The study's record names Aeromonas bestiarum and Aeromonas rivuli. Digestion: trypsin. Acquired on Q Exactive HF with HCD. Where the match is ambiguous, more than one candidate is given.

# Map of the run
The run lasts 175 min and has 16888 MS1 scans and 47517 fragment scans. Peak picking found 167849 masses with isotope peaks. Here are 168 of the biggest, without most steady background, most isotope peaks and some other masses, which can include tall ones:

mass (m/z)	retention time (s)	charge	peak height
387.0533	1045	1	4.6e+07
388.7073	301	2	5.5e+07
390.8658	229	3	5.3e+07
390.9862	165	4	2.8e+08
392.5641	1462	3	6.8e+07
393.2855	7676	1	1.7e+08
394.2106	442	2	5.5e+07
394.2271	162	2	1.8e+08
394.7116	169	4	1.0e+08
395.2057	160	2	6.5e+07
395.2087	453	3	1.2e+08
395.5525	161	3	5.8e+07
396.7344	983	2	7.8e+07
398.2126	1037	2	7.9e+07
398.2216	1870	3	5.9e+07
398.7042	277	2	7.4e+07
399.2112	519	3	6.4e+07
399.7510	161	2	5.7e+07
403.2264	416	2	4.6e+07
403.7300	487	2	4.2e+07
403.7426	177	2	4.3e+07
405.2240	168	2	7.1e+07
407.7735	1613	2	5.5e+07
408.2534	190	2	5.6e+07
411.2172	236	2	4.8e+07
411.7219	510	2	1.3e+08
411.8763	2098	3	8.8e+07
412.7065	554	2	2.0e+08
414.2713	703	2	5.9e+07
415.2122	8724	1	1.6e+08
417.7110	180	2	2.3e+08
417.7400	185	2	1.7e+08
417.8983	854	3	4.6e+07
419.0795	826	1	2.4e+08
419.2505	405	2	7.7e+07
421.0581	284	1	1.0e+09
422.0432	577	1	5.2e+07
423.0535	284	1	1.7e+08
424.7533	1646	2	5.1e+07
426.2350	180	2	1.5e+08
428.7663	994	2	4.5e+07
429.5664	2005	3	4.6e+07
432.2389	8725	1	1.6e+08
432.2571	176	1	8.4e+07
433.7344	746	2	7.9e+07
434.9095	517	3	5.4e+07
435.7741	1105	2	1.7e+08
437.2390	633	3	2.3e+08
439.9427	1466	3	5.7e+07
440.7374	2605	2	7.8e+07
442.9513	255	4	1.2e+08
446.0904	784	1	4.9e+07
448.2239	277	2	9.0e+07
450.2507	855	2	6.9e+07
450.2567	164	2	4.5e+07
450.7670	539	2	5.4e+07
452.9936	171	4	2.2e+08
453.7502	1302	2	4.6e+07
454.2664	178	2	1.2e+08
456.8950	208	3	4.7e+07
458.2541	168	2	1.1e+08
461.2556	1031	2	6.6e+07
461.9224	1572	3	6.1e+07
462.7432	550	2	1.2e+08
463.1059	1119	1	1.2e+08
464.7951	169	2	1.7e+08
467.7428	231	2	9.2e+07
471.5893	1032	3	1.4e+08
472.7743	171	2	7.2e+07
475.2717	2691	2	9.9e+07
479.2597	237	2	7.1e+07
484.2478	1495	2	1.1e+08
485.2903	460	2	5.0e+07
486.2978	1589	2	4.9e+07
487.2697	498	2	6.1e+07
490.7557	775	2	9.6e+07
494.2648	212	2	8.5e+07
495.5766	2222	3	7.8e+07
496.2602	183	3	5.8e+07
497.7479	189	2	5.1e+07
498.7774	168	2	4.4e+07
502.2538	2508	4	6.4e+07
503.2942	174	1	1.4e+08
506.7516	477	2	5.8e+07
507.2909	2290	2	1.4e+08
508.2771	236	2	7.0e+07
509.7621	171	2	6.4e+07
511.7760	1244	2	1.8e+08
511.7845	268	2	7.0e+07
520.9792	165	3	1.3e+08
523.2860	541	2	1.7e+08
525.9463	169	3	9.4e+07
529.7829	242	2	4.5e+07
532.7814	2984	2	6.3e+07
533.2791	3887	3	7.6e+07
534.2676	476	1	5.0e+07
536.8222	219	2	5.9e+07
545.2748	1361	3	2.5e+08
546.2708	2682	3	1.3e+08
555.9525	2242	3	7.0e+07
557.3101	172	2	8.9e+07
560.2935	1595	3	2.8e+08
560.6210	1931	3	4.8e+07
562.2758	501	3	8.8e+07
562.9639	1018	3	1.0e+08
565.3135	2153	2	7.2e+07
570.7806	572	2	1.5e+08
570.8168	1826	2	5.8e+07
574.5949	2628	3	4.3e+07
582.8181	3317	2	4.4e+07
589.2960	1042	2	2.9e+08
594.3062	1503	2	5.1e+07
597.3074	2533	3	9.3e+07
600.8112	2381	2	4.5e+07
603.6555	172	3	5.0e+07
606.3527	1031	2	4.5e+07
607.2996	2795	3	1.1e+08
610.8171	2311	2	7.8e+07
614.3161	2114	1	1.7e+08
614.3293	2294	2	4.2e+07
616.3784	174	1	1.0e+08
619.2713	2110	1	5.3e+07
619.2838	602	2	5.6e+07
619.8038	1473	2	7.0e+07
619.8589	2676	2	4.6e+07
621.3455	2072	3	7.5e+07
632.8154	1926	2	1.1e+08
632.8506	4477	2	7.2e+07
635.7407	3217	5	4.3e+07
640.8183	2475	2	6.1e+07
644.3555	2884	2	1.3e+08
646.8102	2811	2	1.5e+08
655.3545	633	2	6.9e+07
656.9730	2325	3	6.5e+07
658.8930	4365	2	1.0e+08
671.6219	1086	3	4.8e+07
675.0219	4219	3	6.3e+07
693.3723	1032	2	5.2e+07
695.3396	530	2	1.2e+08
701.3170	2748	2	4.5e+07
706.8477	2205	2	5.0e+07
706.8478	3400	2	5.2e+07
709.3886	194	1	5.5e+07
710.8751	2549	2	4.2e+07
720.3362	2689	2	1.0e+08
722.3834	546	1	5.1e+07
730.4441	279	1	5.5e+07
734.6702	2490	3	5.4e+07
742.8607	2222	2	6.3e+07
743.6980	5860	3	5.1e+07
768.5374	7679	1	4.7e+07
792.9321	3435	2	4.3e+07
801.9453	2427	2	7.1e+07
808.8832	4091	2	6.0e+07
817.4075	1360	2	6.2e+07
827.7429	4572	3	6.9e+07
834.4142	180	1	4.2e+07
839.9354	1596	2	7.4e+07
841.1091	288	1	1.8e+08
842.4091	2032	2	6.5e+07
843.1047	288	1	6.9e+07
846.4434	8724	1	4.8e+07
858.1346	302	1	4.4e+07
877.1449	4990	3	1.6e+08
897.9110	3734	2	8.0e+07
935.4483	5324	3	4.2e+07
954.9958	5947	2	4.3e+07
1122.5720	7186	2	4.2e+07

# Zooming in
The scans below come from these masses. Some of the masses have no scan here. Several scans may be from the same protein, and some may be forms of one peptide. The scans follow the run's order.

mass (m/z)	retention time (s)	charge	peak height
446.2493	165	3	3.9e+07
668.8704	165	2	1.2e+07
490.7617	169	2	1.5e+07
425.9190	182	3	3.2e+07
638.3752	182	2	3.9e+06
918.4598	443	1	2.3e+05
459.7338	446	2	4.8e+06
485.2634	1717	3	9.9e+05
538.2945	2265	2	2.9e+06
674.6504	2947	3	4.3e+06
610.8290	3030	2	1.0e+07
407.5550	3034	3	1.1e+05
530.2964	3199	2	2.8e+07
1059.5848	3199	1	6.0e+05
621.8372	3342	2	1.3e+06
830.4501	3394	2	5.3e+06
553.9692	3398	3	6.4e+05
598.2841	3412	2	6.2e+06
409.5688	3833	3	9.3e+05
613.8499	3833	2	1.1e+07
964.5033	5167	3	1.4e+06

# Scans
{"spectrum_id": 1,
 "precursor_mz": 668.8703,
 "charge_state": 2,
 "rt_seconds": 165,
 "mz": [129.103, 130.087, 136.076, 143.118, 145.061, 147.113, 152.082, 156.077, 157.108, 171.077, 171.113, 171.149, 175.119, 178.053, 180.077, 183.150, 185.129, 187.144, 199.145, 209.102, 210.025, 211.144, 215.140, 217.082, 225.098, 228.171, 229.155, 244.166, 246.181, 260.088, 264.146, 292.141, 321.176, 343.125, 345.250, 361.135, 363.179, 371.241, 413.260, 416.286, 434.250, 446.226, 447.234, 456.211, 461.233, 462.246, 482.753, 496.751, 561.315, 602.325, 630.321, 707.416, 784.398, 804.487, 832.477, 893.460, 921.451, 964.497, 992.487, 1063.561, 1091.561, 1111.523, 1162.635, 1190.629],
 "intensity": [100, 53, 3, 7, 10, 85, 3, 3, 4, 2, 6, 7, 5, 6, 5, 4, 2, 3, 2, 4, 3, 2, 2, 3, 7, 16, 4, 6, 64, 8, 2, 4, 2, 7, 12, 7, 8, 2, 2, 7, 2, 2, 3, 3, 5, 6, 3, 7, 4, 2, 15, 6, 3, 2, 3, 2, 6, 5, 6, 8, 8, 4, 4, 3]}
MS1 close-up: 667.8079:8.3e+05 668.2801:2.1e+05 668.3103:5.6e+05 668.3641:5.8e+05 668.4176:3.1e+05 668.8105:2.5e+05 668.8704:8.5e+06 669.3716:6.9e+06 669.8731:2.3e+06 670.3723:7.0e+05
Peak labels: y1 (147.11), y2 (246.18), y3 (345.25), y4 (416.29), y7 (707.42), b2 (145.06), b3 (260.09), b4 (361.14), b6 (630.32), b8 (784.40), b9 (921.45), b9^2 (461.23), b10 (992.49), b10^2 (496.75), b11 (1091.56), b12 (1190.63), y1-H2O (129.10), y1-NH3 (130.09), y2-H2O (228.17), y2-NH3 (229.16), b4-H2O (343.13), b5-H2O (456.21), a6 (602.33), a9 (893.46), a10 (964.50), a11 (1063.56), a12 (1162.64), int(AV-CO) (143.12), int(AV) (171.11), int(VV-CO) (171.15), int(TI-CO) (187.14), int(VV) (199.15), int(HA) (209.10), int(TI) (215.14), int(DT) (217.08), int(PGH) (292.14), int(PGHA) (363.18), int(TIR) (371.24), int(PGHAV) (462.25), int(PGHAVV) (561.32)
Matches:
1. SGDTIRPGHAVVK (confidence 99%)

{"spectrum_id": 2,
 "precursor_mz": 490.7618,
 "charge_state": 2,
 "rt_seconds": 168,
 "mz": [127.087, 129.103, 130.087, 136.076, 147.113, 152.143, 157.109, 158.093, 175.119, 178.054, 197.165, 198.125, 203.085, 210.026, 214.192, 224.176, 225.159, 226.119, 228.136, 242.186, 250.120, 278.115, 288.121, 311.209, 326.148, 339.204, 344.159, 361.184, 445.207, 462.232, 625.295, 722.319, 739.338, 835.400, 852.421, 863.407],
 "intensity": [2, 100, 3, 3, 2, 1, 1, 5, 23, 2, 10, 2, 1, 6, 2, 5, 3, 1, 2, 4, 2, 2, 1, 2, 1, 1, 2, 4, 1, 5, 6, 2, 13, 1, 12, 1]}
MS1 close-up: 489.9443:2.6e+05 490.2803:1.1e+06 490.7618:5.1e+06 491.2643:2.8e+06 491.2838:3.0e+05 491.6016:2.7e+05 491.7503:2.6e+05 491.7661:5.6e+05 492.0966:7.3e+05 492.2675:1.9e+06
Peak labels: y1 (175.12), y3 (361.18), y4 (462.23), y5 (625.30), y6 (739.34), y7 (852.42), b2 (242.19), y1-H2O (157.11), y1-NH3 (158.09), y3-NH3 (344.16), y4-NH3 (445.21), y7-NH3 (835.40), b2-H2O (224.18), b2-NH3 (225.16), b3-NH3 (339.20), a2 (214.19), int(TGE) (288.12), immonium Y (136.08)
Matches:
1. KLNYTGER (confidence 99%)

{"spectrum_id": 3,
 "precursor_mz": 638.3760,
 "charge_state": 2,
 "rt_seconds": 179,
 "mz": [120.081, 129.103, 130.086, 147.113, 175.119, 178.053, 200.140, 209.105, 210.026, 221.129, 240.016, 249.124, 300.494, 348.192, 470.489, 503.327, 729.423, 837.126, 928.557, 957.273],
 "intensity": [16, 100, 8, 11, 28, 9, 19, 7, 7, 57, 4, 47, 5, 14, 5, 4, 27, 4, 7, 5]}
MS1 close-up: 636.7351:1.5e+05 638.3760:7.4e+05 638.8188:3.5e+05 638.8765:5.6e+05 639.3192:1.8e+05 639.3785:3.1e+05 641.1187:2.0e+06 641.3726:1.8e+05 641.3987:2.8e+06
Peak labels: y1 (175.12), y4 (503.33), y6 (729.42), y8 (928.56), b2 (249.12), b3 (348.19), a2 (221.13), int(AK) (200.14), immonium F (120.08)
Matches:
1. TFVAKPETVKR (confidence 99%)

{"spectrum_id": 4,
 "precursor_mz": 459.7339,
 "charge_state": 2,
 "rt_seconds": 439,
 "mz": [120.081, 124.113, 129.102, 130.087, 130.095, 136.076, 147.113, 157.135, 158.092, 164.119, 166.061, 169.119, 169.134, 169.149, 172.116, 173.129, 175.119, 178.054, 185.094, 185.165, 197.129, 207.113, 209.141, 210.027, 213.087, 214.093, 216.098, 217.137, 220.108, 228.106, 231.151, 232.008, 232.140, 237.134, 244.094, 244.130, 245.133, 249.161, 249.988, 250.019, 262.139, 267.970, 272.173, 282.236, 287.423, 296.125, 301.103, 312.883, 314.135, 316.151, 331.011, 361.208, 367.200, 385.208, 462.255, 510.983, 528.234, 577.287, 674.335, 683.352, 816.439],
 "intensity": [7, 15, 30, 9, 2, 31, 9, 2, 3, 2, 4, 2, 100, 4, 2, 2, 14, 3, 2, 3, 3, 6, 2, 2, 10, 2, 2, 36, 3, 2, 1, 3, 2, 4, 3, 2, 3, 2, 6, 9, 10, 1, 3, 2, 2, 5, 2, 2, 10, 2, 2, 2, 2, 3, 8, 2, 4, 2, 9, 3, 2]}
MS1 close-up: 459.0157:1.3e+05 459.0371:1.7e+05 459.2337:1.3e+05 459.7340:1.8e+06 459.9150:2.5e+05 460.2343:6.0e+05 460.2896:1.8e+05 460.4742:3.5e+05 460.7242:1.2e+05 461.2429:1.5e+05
Peak labels: y1 (147.11), y2 (262.14), y3 (361.21), y4 (462.26), y5 (577.29), y6 (674.34), b2 (245.13), y1-H2O (129.10), y1-NH3 (130.09), y2-H2O (244.13), a2 (217.14), int(PDT-H2O) (296.13), int(PDT) (314.14), int(DTV) (316.15), int(PDTVD) (528.23)
Matches:
1. IMPDTVDK (confidence 99%)

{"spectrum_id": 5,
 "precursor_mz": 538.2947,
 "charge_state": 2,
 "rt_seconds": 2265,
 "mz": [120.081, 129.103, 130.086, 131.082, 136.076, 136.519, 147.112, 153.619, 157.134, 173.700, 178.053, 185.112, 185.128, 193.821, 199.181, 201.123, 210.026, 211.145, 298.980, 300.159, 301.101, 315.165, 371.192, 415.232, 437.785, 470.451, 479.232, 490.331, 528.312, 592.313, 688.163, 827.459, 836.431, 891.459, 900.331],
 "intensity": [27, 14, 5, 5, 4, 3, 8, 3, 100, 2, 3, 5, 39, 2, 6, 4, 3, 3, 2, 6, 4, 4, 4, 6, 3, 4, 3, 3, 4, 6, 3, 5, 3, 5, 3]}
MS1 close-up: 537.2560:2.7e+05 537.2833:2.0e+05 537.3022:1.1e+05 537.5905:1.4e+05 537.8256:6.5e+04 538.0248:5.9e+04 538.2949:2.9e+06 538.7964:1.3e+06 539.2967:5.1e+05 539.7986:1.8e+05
Peak labels: y1 (147.11), y4 (479.23), y5 (592.31), y8 (891.46), b2 (185.13), b4 (371.19), y1-H2O (129.10), y1-NH3 (130.09), y2-NH3 (201.12), y3-NH3 (315.17), y4-CH4SO (415.23), y5-CH4SO (528.31), y8-CH4SO (827.46), a2 (157.13)
Matches:
1. ALADIIM[+15.9949]NAK (confidence 99%)

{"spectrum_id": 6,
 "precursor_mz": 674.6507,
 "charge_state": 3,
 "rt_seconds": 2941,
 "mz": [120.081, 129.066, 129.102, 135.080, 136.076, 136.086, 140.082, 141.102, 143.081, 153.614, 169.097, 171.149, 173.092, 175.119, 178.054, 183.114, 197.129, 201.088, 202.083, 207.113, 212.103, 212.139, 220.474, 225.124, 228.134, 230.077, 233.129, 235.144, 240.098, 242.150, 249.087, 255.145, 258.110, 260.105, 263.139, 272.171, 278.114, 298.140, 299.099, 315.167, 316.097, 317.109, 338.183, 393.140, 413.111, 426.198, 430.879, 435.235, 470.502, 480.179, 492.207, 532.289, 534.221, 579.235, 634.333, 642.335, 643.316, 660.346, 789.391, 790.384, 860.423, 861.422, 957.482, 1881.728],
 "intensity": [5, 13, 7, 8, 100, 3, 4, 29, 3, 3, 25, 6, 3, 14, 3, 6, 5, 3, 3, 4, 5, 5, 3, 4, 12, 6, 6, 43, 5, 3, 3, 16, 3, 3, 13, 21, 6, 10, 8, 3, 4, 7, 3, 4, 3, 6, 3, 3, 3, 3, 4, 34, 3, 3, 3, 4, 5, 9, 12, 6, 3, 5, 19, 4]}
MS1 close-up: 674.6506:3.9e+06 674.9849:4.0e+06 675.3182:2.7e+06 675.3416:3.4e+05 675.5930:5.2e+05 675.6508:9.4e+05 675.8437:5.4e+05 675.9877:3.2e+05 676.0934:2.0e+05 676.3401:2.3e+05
Peak labels: y1 (175.12), y2 (272.17), y3 (435.24), y4 (532.29), y5 (660.35), y6 (789.39), y7 (860.42), y8 (957.48), b2 (263.14), b4 (492.21), b5 (579.24), y2-NH3 (255.15), y5-NH3 (643.32), a2 (235.14), int(PA-CO) (141.10), int(PA) (169.10), int(AE-CO) (173.09), int(AE) (201.09), int(ND-CO) (202.08), int(NP) (212.10), int(LN) (228.13), int(ND) (230.08), int(EQ-H2O) (240.10), int(QL) (242.15), int(EQ) (258.11), int(MQ) (260.11), int(YN) (278.11), int(PAE) (298.14), int(NDS-H2O) (299.10), int(NDS) (317.11), int(YND) (393.14), int(PAEQ) (426.20), immonium Y (136.08)
Matches:
1. VYNDSMQLNPAEQPYPR (confidence 99%)

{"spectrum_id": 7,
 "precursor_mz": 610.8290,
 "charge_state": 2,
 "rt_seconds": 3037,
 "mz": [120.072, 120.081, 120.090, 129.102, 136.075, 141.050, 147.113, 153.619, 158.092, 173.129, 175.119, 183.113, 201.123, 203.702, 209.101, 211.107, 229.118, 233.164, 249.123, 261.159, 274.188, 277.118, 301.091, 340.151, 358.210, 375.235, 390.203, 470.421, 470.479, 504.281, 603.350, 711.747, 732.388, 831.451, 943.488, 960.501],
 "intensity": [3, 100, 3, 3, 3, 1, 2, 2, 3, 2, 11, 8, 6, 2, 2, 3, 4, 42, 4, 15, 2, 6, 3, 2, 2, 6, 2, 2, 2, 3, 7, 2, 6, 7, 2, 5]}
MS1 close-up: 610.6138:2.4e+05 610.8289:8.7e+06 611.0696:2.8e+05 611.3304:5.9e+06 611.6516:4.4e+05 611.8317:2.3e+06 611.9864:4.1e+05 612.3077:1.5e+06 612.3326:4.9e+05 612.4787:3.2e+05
Peak labels: y1 (175.12), y2 (274.19), y3 (375.24), y4 (504.28), y5 (603.35), y6 (732.39), y7 (831.45), y8 (960.50), b2 (261.16), b3 (390.20), y1-NH3 (158.09), y3-NH3 (358.21), a2 (233.16), int(TV-CO) (173.13), int(TV-H2O) (183.11), int(TV) (201.12), int(EV-H2O) (211.11), int(EV) (229.12), int(FE-CO) (249.12), int(FE) (277.12), immonium F (120.08)
Matches:
1. LFEVEVETVR (confidence 99%)

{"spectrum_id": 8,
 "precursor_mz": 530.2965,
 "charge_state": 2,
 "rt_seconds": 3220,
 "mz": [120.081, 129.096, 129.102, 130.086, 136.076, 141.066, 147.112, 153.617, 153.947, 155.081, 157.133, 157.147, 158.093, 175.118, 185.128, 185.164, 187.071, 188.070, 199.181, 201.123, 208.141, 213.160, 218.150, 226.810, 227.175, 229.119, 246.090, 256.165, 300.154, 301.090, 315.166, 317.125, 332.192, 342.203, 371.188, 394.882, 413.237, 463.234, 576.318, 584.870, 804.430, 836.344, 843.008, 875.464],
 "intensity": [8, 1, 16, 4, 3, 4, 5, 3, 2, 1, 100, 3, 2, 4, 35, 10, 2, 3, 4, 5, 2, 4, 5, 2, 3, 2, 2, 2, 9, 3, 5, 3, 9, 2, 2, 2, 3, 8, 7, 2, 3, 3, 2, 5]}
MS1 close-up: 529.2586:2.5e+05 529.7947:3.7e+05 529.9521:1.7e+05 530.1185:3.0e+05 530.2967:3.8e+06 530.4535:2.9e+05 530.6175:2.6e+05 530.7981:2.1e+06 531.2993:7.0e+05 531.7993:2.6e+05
Relative to scan 5, this peptide measures about 16.00 Da lighter. Recurring here: that scan's b2, b4 and y1. Moved by the same mass: that scan's y4 to 463.23, y5 to 576.32, y8 to 875.46.
Peak labels: y1 (147.11), y2 (218.15), y3 (332.19), y4 (463.23), y5 (576.32), y7 (804.43), y8 (875.46), b2 (185.13), b3 (256.17), b4 (371.19), y1-H2O (129.10), y1-NH3 (130.09), y2-NH3 (201.12), y3-NH3 (315.17), a2 (157.13), int(AD) (187.07), int(II-CO) (199.18), int(II) (227.18), int(DI) (229.12), int(MN) (246.09), int(LAD) (300.15), int(MNA) (317.13), int(DII) (342.20), int(LADI) (413.24)
Matches:
1. ALADIIMNAK (confidence 99%)

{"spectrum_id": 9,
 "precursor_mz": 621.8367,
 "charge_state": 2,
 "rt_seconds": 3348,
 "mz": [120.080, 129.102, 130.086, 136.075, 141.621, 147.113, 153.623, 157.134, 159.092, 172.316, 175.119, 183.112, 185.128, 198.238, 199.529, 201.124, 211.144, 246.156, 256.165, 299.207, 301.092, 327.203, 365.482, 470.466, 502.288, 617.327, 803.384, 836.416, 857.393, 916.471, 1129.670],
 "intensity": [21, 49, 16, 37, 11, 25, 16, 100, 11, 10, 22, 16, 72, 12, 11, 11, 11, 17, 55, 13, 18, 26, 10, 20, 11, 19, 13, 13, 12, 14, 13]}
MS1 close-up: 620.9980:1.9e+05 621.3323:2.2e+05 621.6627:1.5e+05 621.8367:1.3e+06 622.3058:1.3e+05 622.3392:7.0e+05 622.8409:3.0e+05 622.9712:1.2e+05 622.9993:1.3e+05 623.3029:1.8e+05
Peak labels: y1 (175.12), y2 (246.16), y5 (617.33), y7 (803.38), y8 (916.47), b2 (185.13), b3 (256.17), b4 (327.20), a2 (157.13), a4 (299.21)
Matches:
1. ALAAIADELEAR (confidence 99%)

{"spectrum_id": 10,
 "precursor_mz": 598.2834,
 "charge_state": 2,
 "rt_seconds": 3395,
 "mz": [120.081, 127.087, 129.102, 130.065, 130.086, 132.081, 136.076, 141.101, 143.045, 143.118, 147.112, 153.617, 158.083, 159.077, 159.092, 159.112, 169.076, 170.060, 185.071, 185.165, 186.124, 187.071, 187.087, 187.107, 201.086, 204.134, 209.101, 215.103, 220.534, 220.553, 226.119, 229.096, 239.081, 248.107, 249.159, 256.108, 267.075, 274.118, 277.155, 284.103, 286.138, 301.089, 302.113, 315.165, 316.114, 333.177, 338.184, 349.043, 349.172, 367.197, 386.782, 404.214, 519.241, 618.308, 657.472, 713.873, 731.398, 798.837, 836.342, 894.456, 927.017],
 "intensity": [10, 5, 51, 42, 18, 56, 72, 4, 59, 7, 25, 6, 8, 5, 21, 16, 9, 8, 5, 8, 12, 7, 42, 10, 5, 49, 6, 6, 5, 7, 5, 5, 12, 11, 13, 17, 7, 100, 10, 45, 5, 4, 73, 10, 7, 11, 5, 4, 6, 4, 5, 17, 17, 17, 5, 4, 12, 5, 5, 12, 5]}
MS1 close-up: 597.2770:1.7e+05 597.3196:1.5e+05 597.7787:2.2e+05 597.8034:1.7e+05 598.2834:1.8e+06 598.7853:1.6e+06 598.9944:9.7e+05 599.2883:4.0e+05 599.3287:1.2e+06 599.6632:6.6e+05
Peak labels: y1 (147.11), y2 (204.13), y3 (333.18), y4 (404.21), y5 (519.24), y6 (618.31), y7 (731.40), y8 (894.46), b2 (302.11), y1-H2O (129.10), y1-NH3 (130.09), y2-H2O (186.12), y2-NH3 (187.11), y3-H2O (315.17), b2-H2O (284.10), a2 (274.12), int(DA-CO) (159.08), int(DA) (187.07), int(AE) (201.09), int(VD) (215.10), int(YI-CO) (249.16), int(YI) (277.16), int(VDA) (286.14), int(DAE) (316.11), immonium Y (136.08), immonium W (159.09)
Matches:
1. DWYIVDAEGK (confidence 99%)

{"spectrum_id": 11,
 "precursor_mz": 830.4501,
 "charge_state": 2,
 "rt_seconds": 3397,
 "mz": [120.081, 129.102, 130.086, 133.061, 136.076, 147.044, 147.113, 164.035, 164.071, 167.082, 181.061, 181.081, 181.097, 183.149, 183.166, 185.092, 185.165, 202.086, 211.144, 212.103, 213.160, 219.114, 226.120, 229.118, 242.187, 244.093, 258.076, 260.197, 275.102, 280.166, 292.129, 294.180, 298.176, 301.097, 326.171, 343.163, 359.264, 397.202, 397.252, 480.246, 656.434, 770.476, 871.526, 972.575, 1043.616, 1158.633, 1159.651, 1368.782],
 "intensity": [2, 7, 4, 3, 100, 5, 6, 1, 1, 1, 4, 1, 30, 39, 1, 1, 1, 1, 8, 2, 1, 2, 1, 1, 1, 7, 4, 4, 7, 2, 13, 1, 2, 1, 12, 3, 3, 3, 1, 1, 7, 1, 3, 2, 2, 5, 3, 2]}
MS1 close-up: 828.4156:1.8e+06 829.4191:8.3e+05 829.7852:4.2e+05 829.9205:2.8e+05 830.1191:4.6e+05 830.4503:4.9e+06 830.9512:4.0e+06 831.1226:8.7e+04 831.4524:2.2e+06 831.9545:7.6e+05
Peak labels: y1 (147.11), y2 (260.20), y3 (359.26), y6 (656.43), y7 (770.48), y8 (871.53), y9 (972.58), y10 (1043.62), y11 (1158.63), y13 (1368.78), b2 (292.13), y1-H2O (129.10), y1-NH3 (130.09), y2-H2O (242.19), b2-NH3 (275.10), int(PS-H2O) (167.08), int(PI-CO) (183.15), int(PS) (185.09), int(LV-CO) (185.17), int(PI) (211.14), int(NP) (212.10), int(LV) (213.16), int(QP) (226.12), int(ID) (229.12), int(PSL-H2O) (280.17), int(PSL) (298.18), int(PID) (326.17), immonium Y (136.08)
Matches:
1. YQPIDATTNPSLVLK (confidence 99%)

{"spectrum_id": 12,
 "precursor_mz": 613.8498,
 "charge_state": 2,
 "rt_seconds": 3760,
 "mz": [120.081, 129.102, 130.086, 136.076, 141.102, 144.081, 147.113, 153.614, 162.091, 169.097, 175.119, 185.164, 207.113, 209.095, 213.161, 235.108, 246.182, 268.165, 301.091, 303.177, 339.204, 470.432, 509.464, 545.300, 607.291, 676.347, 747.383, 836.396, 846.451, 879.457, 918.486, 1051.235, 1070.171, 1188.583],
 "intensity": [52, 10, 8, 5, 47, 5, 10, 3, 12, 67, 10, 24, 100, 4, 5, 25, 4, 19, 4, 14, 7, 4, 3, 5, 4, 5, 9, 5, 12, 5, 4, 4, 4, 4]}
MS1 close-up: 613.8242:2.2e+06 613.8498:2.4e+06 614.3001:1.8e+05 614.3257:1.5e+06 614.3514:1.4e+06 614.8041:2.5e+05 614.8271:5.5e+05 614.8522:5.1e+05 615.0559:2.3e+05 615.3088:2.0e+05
Peak labels: y1 (175.12), y2 (303.18), y4 (545.30), y5 (676.35), y6 (747.38), y7 (846.45), b2 (213.16), a2 (185.16)
Matches:
1. VLPAVAMLEQR (confidence 99%)

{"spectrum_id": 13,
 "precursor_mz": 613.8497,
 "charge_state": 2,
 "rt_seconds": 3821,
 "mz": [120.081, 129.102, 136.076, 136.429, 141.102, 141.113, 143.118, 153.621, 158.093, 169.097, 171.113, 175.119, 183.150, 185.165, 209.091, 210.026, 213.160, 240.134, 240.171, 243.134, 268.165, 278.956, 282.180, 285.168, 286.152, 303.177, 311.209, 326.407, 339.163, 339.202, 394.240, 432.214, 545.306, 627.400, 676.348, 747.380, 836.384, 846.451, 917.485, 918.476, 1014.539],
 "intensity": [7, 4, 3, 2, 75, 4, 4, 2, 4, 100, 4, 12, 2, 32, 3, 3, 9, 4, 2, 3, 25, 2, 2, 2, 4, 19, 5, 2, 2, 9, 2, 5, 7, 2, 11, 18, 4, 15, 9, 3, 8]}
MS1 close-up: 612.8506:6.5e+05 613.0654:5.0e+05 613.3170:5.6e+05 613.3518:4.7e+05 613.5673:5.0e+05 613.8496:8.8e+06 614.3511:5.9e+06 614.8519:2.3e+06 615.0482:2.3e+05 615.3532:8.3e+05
The same precursor as scan 12. Shared peaks include scan 12's b2, y1, y2, y4, y5, y6 and y7.
Peak labels: y1 (175.12), y2 (303.18), y3 (432.21), y4 (545.31), y5 (676.35), y6 (747.38), y7 (846.45), y8 (917.49), y9 (1014.54), b2 (213.16), y1-NH3 (158.09), y2-H2O (285.17), y2-NH3 (286.15), a2 (185.17), int(PAV) (268.17), int(LPA) (282.18), int(PAVA) (339.20)
Matches:
1. VLPAVAMLEQR (confidence 99%)

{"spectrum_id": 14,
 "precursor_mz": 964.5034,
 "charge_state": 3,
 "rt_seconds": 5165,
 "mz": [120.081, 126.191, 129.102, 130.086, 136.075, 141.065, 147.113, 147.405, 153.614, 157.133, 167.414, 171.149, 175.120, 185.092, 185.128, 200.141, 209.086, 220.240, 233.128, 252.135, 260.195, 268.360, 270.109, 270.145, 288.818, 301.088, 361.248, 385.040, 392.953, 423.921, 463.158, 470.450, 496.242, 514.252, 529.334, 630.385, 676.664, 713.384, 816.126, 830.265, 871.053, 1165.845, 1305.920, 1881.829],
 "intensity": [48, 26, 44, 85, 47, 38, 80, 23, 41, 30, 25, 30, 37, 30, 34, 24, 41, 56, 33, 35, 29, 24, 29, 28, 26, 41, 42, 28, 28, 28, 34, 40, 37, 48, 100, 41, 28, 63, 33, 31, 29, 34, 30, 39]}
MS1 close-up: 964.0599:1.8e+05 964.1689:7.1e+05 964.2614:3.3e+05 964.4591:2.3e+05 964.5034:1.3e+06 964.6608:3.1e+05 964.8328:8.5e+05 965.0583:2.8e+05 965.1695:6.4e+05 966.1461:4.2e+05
Peak labels: y1 (147.11), y2 (260.20), y3 (361.25), y5 (529.33), y6 (630.39), b2 (185.13), b7 (713.38), y1-H2O (129.10), y1-NH3 (130.09), a2 (157.13), int(TPA-H2O) (252.14), int(TPA) (270.15), int(PVTTD) (514.25), immonium F (120.08)
Matches:
1. LAAETNIPVTTDVVVGTEFSESTPATIK at M+1 (confidence 90%)

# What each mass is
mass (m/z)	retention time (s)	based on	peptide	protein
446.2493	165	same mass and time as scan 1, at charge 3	SGDTIRPGHAVVK	Glycosyl hydrolase family 18 protein (A0ABT7PW88)
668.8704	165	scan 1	SGDTIRPGHAVVK	Glycosyl hydrolase family 18 protein (A0ABT7PW88)
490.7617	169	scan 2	KLNYTGER	tal
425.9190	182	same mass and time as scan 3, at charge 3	TFVAKPETVKR	rplM
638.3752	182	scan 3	TFVAKPETVKR	rplM
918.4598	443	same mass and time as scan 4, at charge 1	IMPDTVDK	Glycosyl hydrolase family 18 protein (A0ABT7PW88)
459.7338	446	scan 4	IMPDTVDK	Glycosyl hydrolase family 18 protein (A0ABT7PW88)
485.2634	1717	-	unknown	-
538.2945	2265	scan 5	ALADIIM[+15.9949]NAK	pgk
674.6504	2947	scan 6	VYNDSMQLNPAEQPYPR	Glycosyl hydrolase family 18 protein (A0ABT7PW88)
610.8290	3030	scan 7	LFEVEVETVR	rplW
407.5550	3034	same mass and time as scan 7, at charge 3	LFEVEVETVR	rplW
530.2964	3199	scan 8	ALADIIMNAK	pgk
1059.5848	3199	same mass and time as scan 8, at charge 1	ALADIIMNAK	pgk
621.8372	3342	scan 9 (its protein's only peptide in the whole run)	ALAAIADELEAR	proA (rests on one peptide)
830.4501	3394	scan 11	YQPIDATTNPSLVLK	tal
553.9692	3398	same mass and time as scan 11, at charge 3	YQPIDATTNPSLVLK	tal
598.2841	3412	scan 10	DWYIVDAEGK	rplM
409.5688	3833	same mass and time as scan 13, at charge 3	VLPAVAMLEQR	pgk
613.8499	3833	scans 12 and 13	VLPAVAMLEQR	pgk
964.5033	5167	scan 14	LAAETNIPVTTDVVVGTEFSESTPATIK at M+1	pgk

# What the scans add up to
- Scans 1, 4 and 6: 3 peptides of Glycosyl hydrolase family 18 protein (OB935_05755, A0ABT7PW88, Aeromonas bestiarum). These scans cover residues 249-273 and 390-402 of its 511 residues.
- Scans 2 and 11: 2 peptides of Transaldolase (tal, A0ABT7PWQ9, Aeromonas bestiarum). These scans cover residues 27-41 and 261-268 of its 316 residues.
- Scans 3 and 10: 2 peptides of Large ribosomal subunit protein uL13 (rplM, A0AAP4JDR4, Aeromonas bestiarum). These scans cover residues 3-23 of its 142 residues.
- Scans 5, 8, 12, 13 and 14: 3 peptides of Phosphoglycerate kinase (pgk, A0AAP4N921, Aeromonas bestiarum). These scans cover residues 245-272, 293-302 and 374-384 of its 387 residues.